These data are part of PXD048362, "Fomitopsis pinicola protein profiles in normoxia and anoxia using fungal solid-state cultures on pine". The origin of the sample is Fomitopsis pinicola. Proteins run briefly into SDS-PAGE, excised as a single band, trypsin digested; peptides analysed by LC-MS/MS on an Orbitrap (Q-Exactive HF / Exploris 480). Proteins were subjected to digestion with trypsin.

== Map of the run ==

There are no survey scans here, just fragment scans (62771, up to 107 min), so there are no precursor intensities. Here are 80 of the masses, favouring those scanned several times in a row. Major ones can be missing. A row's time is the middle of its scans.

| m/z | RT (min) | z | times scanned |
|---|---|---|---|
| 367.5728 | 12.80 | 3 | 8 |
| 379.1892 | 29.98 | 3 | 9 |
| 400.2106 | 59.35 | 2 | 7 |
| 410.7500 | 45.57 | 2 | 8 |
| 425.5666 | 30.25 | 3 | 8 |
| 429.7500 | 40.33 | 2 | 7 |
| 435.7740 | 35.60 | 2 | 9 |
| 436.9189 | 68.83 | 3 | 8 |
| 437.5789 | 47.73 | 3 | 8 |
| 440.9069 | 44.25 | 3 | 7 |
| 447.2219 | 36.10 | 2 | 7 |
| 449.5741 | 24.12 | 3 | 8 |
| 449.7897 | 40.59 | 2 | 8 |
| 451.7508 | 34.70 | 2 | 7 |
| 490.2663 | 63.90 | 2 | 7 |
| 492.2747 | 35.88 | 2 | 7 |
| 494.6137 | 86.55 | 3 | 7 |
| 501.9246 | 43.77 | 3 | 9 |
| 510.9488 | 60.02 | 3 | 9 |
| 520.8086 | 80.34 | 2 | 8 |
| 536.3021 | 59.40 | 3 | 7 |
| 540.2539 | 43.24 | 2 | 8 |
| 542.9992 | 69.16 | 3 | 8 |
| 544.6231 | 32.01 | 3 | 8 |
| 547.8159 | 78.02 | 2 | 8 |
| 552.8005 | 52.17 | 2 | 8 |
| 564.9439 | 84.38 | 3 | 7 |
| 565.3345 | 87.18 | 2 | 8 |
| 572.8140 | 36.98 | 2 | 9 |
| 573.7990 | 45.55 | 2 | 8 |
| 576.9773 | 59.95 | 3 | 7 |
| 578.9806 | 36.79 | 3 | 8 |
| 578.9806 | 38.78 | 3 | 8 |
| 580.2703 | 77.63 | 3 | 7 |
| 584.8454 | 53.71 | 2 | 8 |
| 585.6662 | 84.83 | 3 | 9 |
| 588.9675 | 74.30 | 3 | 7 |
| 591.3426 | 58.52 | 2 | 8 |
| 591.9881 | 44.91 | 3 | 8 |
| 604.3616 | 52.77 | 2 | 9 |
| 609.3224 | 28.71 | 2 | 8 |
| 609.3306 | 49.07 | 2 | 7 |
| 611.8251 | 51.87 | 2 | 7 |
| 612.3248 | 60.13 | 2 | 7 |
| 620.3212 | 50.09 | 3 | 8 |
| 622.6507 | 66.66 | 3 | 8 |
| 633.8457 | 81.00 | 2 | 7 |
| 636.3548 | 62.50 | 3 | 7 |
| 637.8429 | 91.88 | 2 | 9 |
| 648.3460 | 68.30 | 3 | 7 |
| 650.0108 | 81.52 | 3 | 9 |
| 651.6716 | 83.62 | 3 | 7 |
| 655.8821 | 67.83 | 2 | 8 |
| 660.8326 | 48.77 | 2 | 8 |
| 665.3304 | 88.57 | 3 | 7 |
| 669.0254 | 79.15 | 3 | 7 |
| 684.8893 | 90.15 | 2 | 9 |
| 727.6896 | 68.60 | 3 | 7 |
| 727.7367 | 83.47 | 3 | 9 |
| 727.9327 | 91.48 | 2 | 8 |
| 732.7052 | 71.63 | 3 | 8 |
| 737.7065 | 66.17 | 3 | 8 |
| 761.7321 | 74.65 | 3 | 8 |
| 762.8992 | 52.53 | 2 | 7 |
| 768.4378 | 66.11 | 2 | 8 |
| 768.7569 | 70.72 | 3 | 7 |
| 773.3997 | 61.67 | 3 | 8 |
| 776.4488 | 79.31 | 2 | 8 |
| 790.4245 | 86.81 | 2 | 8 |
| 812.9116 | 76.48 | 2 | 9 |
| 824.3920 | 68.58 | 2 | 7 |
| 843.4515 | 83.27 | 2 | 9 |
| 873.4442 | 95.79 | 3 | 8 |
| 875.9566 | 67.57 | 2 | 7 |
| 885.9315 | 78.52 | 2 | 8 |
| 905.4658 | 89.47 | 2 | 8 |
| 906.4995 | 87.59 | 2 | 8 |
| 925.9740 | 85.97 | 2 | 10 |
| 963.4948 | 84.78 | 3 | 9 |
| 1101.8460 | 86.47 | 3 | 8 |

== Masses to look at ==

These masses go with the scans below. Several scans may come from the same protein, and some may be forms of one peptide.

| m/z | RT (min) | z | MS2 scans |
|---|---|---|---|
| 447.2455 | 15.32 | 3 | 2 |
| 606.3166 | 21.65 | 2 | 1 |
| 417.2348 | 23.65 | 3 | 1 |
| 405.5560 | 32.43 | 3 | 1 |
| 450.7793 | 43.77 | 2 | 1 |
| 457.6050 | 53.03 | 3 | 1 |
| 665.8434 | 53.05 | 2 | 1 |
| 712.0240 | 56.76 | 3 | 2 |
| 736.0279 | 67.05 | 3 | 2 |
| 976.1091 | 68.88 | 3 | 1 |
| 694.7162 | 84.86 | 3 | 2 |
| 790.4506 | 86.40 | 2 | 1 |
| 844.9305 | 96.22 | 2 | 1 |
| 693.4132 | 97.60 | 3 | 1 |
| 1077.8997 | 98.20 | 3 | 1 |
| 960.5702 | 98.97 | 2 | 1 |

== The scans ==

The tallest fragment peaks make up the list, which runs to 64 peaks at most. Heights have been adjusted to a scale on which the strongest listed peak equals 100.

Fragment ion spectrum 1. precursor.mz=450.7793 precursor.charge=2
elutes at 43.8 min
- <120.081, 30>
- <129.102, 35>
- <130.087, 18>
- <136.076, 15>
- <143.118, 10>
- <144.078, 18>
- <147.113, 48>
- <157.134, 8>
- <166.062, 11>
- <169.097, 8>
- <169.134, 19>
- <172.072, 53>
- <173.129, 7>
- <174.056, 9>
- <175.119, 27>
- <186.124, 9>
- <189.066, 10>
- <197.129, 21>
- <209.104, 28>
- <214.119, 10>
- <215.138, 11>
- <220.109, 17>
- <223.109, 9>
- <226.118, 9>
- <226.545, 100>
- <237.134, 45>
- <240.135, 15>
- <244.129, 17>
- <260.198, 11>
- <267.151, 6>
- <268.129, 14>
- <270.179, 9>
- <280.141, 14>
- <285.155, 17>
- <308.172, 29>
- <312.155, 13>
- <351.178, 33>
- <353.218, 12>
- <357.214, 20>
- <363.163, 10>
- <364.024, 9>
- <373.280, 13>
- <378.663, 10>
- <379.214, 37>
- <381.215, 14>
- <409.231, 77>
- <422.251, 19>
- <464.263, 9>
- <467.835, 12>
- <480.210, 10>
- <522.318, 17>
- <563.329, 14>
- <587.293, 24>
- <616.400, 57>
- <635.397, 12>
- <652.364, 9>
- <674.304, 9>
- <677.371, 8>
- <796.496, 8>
Top candidate: NGISGVLIK
Conf.: 98%
Ion assignments: y1-H2O (129.102); y1-NH3 (130.087); a2 (144.078); y1 (147.113); b2 (172.072); internal SGV-H2O (226.118); internal SGV (244.129); y2 (260.198); b3-NH3 (268.129); internal GVL (270.179); b3 (285.155); internal ISGV (357.214); y3 (373.280); y6 (616.400)

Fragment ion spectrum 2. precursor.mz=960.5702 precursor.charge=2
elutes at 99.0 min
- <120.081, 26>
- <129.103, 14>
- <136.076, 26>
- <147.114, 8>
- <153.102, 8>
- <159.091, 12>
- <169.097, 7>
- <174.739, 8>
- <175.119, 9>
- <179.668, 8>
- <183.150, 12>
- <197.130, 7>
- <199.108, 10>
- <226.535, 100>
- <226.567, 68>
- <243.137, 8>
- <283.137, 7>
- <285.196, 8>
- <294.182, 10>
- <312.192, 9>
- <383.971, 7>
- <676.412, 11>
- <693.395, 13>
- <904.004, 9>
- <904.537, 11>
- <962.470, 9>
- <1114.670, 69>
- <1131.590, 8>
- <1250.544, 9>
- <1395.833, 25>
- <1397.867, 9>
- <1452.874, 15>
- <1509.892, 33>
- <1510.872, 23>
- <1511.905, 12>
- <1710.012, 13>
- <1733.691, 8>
Top candidate: IPTVGGPAIPILDFIGAIR
Conf.: 99%
Ion assignments: Imm-F (120.081); y1 (175.119); a2 (183.150); b3-H2O (294.182); b3 (312.192); y6 (676.412); b8 (693.395); y8 (904.537); y10 (1114.670); y13 (1395.833); y14 (1452.874); y15 (1509.892); y17 (1710.012)

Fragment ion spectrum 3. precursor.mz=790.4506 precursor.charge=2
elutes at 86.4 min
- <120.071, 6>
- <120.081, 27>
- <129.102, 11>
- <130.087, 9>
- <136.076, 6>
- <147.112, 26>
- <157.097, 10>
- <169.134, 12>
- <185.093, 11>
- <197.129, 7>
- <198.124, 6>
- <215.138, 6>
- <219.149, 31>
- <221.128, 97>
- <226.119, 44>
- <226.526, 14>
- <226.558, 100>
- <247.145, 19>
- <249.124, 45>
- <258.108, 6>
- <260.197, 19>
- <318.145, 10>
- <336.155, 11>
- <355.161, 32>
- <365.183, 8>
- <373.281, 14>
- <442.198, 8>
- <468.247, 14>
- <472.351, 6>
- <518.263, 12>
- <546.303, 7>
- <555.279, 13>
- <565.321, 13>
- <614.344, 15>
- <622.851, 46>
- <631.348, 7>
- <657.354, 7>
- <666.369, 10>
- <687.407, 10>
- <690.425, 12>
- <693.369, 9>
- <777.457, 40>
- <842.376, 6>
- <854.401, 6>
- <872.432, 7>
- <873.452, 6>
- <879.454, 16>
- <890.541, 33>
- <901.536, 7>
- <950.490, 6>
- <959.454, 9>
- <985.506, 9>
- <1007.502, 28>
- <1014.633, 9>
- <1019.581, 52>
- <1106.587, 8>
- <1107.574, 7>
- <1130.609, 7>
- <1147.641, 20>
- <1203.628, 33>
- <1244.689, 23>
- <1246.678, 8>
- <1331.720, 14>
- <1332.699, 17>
Top candidate: LTSTYLTLGLADIAK
Conf.: 90%
Ion assignments: y1-H2O (129.102); y1-NH3 (130.087); Imm-Y (136.076); y1 (147.112); b2-H2O (197.129); b2 (215.138); y12-NH3++ (631.348); y7 (687.407); y9 (901.536); y10 (1014.633)
Probably co-isolated: TFSPQEISSMVLIK (2+), giving b2 (249.124); y2 (260.197); b3 (336.155); y3 (373.281); y4 (472.351); y6 (690.425); y7 (777.457); y8 (890.541); y9 (1019.581); y10 (1147.641); y11 (1244.689); y12 (1331.720)

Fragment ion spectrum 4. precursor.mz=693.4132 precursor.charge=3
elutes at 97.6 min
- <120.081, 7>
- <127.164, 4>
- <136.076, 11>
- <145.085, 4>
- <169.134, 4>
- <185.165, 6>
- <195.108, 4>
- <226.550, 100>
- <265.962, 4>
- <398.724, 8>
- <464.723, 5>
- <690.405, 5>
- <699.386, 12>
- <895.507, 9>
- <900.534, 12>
Top candidate: HYTLALPVLAVPITTIDLK
Conf.: 90%
Ion assignments: Imm-Y (136.076); b7++ (398.724); y6 (690.405); b6 (699.386); b8 (895.507); y8 (900.534)

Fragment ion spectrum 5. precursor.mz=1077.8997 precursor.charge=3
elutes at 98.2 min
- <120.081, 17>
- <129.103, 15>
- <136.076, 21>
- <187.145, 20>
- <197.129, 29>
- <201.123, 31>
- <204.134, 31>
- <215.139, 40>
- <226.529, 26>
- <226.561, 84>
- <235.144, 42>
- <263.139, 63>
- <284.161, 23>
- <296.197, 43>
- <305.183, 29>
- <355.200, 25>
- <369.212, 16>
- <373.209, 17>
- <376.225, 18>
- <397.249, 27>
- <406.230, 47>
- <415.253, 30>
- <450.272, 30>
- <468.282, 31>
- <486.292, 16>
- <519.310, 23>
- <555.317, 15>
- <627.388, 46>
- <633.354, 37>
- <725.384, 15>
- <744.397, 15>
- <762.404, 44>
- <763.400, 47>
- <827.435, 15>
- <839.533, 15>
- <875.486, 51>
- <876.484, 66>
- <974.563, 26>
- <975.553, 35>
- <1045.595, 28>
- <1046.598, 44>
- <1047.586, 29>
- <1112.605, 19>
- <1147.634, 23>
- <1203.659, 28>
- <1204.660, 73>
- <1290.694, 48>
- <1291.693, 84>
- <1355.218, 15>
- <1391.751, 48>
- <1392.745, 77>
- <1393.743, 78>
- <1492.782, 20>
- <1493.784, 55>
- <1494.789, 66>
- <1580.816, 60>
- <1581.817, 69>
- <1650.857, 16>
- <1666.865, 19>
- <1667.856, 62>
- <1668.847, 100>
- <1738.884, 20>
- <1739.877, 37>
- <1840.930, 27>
Top candidate: YVLFDNGSLDEATAALNQGADKVVLPLAQAK
Conf.: 60%
Ion assignments: Imm-F (120.081); y1-H2O (129.103); Imm-Y (136.076); y2-NH3 (201.123); a2 (235.144); b2 (263.139); b3 (376.225); y6 (627.388); y8 (839.533); y21-H2O++ (1045.595); y24-NH3++ (1203.659); y27++ (1355.218)
Probably co-isolated: LTVTASSTTSGTAVIENLTTGK (2+), giving y2 (204.134); b2 (215.139); y3 (305.183); y4 (406.230); b5 (486.292); y7 (762.404); y8 (875.486); y9 (974.563); y13 (1290.694); y14 (1391.751); y17 (1666.865)

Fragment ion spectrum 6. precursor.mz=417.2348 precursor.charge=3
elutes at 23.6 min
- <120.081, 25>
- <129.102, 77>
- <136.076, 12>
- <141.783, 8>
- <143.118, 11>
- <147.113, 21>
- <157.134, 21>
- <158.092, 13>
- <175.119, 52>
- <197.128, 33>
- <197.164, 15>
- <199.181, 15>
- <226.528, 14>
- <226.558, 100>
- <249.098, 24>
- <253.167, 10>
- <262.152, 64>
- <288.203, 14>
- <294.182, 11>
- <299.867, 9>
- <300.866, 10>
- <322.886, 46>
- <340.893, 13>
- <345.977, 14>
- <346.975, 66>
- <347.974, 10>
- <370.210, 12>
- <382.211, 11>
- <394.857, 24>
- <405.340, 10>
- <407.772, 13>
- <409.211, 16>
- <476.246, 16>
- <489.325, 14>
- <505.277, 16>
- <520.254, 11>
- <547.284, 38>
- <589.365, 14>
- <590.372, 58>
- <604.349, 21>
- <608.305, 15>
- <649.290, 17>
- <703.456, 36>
Top candidate: YKGGVVVAVDSR
Conf.: 99%
Ion assignments: Imm-Y (136.076); y1-NH3 (158.092); y1 (175.119); y2 (262.152); y4 (476.246); b5 (505.277); y5 (547.284); b6 (604.349)

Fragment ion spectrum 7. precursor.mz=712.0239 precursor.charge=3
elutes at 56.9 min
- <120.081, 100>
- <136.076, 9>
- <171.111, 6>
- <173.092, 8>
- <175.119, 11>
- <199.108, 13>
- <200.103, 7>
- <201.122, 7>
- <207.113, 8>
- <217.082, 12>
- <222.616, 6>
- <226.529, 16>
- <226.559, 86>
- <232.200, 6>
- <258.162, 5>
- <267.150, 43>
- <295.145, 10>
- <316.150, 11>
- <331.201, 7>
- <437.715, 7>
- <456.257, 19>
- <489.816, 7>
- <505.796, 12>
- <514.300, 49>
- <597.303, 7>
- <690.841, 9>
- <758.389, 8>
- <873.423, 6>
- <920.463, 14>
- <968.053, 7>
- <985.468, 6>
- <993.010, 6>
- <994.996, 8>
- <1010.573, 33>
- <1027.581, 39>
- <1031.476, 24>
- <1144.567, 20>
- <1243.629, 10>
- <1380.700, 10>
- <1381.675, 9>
Top candidate: FFTGSTIHVLSADTNSPPSR
Conf.: 90%
Ion assignments: Imm-F (120.081); y1 (175.119); internal LS (201.122); internal DT (217.082); a2 (267.150); b2 (295.145); y4 (456.257); y13++ (690.841); y7 (758.389); y18++ (920.463); y10 (1031.476); y11 (1144.567); y12 (1243.629); y13 (1380.700)

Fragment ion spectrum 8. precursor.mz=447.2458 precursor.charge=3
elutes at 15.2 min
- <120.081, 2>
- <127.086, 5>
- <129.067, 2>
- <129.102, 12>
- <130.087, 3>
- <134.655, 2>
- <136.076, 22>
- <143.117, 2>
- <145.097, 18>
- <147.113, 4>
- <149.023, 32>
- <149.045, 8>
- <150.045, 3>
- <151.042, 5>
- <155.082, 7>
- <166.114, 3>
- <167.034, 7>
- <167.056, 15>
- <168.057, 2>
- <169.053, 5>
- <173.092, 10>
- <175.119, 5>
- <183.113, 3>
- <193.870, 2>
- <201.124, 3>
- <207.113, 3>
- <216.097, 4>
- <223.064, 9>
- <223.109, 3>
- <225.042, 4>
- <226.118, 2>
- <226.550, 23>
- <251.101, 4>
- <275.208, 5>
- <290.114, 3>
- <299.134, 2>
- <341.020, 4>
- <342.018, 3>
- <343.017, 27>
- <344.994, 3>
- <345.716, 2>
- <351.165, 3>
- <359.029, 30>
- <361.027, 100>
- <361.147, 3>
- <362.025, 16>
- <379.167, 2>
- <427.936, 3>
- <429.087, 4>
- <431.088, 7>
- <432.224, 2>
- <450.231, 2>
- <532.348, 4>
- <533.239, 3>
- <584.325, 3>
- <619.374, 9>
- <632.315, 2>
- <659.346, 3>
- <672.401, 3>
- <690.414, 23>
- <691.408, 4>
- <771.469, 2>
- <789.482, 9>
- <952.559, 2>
Top candidate: ATAGSYVASGTVKK
Conf.: 99%
Ion assignments: y1-H2O (129.102); y1-NH3 (130.087); Imm-Y (136.076); a2 (145.097); y1 (147.113); b2-H2O (155.082); b2 (173.092); internal AGS (216.097); b3-H2O (226.118); y2 (275.208); y7++ (345.716); y5 (532.348); b6-H2O (533.239); y12++ (584.325); y6 (619.374); b7-H2O (632.315); y7-H2O (672.401); y7 (690.414); y8-H2O (771.469); y8 (789.482); y9 (952.559)

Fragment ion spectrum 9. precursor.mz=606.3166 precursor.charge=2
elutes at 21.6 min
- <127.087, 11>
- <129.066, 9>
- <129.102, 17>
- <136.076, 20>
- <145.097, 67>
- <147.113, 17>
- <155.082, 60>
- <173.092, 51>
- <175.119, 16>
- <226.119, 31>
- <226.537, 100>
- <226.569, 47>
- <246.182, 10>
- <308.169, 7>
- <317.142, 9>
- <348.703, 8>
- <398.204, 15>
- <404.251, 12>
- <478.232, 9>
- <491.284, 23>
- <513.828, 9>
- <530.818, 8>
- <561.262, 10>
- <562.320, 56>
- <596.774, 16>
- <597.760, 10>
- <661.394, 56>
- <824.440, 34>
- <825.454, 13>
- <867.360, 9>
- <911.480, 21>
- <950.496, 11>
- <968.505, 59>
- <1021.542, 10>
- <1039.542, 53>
Against scan 8, the neutral mass is about 128.10 Da lighter. Recurring here: scan 8's b2 and y1. Moved by the same mass: scan 8's y5 to 404.251 (y4 here), y6 to 491.284 (y5 here), y7 to 562.320 (y6 here), y8 to 661.394 (y7 here).
Top candidate: ATAGSYVASGTVK
Conf.: 99%
Ion assignments: internal AG (129.066); y1-H2O (129.102); Imm-Y (136.076); a2 (145.097); y1 (147.113); b2-H2O (155.082); b2 (173.092); b3-H2O (226.119); y2 (246.182); y4 (404.251); y5 (491.284); y6 (562.320); y7 (661.394); y8 (824.440); y9 (911.480); y10-H2O (950.496); y10 (968.505); y11-H2O (1021.542); y11 (1039.542)

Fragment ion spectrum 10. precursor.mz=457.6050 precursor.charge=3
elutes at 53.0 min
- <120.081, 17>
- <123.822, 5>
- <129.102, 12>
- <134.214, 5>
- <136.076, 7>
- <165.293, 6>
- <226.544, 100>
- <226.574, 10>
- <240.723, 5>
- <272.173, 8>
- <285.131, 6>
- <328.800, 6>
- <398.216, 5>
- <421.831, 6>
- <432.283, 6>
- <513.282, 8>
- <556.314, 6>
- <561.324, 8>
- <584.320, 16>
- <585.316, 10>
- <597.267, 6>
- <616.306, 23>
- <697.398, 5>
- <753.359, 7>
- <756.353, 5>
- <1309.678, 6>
Top candidate: LRGDAALLELTAK
Conf.: 90%
Ion assignments: y1-H2O (129.102); y4 (432.283); b5 (513.282); y5 (561.324); b6 (584.320); b7 (697.398)

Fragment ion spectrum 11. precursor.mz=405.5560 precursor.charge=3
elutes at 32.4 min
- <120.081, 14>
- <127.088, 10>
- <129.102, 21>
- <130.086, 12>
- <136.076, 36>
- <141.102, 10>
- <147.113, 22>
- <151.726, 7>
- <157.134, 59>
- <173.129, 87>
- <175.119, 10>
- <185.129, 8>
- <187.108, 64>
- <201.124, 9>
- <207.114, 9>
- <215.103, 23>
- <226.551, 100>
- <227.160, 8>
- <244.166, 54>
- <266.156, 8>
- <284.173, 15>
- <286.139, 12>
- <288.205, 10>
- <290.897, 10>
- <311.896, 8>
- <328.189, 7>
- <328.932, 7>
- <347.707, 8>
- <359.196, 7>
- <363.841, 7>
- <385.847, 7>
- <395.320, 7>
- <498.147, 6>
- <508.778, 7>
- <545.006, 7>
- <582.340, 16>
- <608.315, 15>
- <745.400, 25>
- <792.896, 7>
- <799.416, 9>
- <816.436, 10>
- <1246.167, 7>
Top candidate: AIDVAYANIHK
Conf.: 99%
Ion assignments: y1-H2O (129.102); y1-NH3 (130.086); Imm-Y (136.076); y1 (147.113); a2 (157.134); b2 (185.129); y2 (284.173); internal DVA (286.139); internal IDV (328.189); y5 (582.340); y6 (745.400); y7-NH3 (799.416); y7 (816.436)

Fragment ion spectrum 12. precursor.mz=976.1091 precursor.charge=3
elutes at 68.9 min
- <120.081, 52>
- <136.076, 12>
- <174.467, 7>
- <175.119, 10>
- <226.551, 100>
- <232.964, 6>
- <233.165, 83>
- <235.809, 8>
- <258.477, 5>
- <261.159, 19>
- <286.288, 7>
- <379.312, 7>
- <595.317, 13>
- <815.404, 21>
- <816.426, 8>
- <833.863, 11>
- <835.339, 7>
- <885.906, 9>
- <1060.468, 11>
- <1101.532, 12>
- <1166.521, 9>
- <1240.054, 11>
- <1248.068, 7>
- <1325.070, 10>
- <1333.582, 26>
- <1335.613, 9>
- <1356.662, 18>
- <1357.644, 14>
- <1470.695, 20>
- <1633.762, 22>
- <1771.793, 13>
Top candidate: FIGNYDVSEMHYNGPTGTQGYGYSIR
Conf.: 90%
Ion assignments: Imm-F (120.081); Imm-Y (136.076); y1 (175.119); a2 (233.165); b2 (261.159); y5 (595.317); y7 (815.404); y16++ (885.906); y10 (1101.532); b21++ (1166.521); y22++ (1248.068); y24-NH3++ (1325.070); y24++ (1333.582); y13 (1356.662); y14 (1470.695); y15 (1633.762)

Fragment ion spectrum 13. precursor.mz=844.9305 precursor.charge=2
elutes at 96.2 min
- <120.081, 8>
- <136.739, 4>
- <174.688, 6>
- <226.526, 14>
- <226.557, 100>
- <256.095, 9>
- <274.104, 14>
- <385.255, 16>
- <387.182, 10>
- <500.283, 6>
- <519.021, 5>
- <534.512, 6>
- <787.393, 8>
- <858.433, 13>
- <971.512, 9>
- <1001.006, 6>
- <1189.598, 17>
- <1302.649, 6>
Top candidate: DSALISMLATGEDPLR
Conf.: 90%
Ion assignments: b3-H2O (256.095); b3 (274.104); y3 (385.255); b4 (387.182); y4 (500.283); y7 (787.393); y8 (858.433); y9 (971.512); y12 (1302.649)

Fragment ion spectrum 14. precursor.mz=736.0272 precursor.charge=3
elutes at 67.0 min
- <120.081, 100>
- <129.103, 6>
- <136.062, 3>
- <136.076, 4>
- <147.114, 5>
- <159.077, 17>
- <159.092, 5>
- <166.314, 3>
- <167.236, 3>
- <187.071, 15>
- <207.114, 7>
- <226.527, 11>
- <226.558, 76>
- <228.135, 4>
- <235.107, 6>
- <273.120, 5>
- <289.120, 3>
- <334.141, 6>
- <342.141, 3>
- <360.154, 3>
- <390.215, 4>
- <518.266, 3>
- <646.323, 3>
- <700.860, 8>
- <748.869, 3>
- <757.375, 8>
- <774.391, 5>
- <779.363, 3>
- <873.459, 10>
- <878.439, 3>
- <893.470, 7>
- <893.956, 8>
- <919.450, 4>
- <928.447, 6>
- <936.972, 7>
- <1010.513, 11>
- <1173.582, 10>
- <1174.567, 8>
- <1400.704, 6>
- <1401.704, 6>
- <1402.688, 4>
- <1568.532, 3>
Top candidate: DAFSGNTINLYHVQQQGWK
Conf.: 99%
Ion assignments: Imm-F (120.081); y1-H2O (129.103); Imm-Y (136.076); y1 (147.114); a2 (159.077); Imm-W (159.092); b2 (187.071); internal FS-CO (207.114); internal IN (228.135); internal FS (235.107); internal GNT (273.120); b3 (334.141); internal SGNT (360.154); y3 (390.215); y4 (518.266); y5 (646.323); y11++ (700.860); y6-NH3 (757.375); y6 (774.391); y7 (873.459); y15++ (893.470); b17-H2O++ (928.447); y16++ (936.972); y8 (1010.513); y9 (1173.582); y11 (1400.704); y11 isotope (1401.704)

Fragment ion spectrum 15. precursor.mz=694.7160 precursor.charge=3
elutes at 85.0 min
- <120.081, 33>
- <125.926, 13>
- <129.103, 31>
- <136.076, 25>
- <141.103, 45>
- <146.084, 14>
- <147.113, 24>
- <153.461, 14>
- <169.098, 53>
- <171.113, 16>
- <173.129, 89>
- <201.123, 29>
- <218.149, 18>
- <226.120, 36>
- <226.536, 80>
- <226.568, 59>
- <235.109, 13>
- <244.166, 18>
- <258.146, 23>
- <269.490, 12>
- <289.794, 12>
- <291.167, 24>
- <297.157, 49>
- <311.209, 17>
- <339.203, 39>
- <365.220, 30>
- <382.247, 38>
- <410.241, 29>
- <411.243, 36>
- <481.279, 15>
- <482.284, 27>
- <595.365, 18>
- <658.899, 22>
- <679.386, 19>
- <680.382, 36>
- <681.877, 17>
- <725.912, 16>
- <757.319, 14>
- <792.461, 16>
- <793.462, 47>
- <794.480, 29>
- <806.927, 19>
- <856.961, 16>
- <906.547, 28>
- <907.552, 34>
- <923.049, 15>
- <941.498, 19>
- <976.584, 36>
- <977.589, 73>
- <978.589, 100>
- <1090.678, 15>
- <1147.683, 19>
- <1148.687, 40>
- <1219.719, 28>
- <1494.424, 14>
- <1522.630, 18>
Top candidate: SLGLVYSSVESLKESIVSGK
Conf.: 90%
Ion assignments: y1-H2O (129.103); Imm-Y (136.076); y1 (147.113); a2 (173.129); b2 (201.123); b3 (258.146); y3 (291.167); y13++ (681.877); y15++ (806.927)
Probably co-isolated: APAGIAILGSGIFAK (2+), giving b2 (169.098); y2 (218.149); b4 (297.157); y3 (365.220); b5 (410.241); b6 (481.279); y8 (792.461); y10 (976.584)

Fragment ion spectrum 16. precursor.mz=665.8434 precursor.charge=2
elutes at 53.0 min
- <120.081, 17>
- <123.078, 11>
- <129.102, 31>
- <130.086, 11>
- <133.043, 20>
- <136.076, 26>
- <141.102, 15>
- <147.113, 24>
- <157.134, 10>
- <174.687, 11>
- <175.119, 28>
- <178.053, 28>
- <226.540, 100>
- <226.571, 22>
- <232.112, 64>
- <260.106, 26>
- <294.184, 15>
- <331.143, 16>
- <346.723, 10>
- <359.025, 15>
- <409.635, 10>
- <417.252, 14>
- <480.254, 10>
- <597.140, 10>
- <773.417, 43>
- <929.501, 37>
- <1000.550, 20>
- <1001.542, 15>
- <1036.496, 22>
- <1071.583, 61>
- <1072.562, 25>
Top candidate: C(cam)VAAGVGIADIER
Conf.: 99%
Ion assignments: a1 (133.043); y1 (175.119); a2 (232.112); b2 (260.106); b3 (331.143); y3 (417.252); y7 (773.417); y9 (929.501); y10 (1000.550); y11 (1071.583)

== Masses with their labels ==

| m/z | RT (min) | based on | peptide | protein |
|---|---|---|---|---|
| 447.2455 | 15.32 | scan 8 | ATAGSYVASGTVKK | Proteasome subunit beta (S8FEG6) |
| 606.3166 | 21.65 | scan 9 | ATAGSYVASGTVK | Proteasome subunit beta (S8FEG6) |
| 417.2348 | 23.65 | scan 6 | YKGGVVVAVDSR | Proteasome subunit beta (S8FEG6) |
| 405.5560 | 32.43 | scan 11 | AIDVAYANIHK | Histidine biosynthesis trifunctional protein (S8EFG9) |
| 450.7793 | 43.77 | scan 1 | NGISGVLIK | Histidine biosynthesis trifunctional protein (S8EFG9) |
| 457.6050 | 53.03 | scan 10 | LRGDAALLELTAK | Histidine biosynthesis trifunctional protein (S8EFG9) |
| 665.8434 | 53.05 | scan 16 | C(cam)VAAGVGIADIER | Histidine biosynthesis trifunctional protein (S8EFG9) |
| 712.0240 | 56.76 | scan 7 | FFTGSTIHVLSADTNSPPSR | Histidine biosynthesis trifunctional protein (S8EFG9) |
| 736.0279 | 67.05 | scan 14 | DAFSGNTINLYHVQQQGWK | Proteasome subunit beta (S8FEG6) |
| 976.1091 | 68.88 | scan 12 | FIGNYDVSEMHYNGPTGTQGYGYSIR | Proteasome subunit beta (S8FEG6) |
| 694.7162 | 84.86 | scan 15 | SLGLVYSSVESLKESIVSGK | Histidine biosynthesis trifunctional protein (S8EFG9) |
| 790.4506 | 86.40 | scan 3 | LTSTYLTLGLADIAK | COP9 signalosome complex subunit 3 (S8DL47) |
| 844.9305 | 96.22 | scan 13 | DSALISMLATGEDPLR | COP9 signalosome complex subunit 3 (S8DL47) |
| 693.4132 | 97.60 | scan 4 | HYTLALPVLAVPITTIDLK | COP9 signalosome complex subunit 3 (S8DL47) |
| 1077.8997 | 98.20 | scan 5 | YVLFDNGSLDEATAALNQGADKVVLPLAQAK (uncertain) | Histidine biosynthesis trifunctional protein (S8EFG9), if the peptide is right |
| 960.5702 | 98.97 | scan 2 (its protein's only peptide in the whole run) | IPTVGGPAIPILDFIGAIR | Cytochrome P450 (A0A165QV59) (rests on one peptide) |

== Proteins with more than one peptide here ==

- Scans 1, 7, 10, 11, 15 and 16: 6 peptides of Histidine biosynthesis trifunctional protein (FOMPIDRAFT_1115473, S8EFG9, Fomitopsis schrenkii). These scans cover residues 104-112, 127-146, 208-227, 355-367, 465-477 and 506-516 of its 857 residues. Scan 5 may belong here too.
- Scans 3, 4 and 13: 3 peptides of COP9 signalosome complex subunit 3 (FOMPIDRAFT_1136078, S8DL47, Fomitopsis schrenkii). These scans cover residues 55-70, 175-193 and 328-342 of its 433 residues.
- Scans 6, 8, 9, 12 and 14: 5 peptides of Proteasome subunit beta (FOMPIDRAFT_1025230, S8FEG6, Fomitopsis schrenkii). These scans cover residues 90-115 and 249-293 of its 304 residues.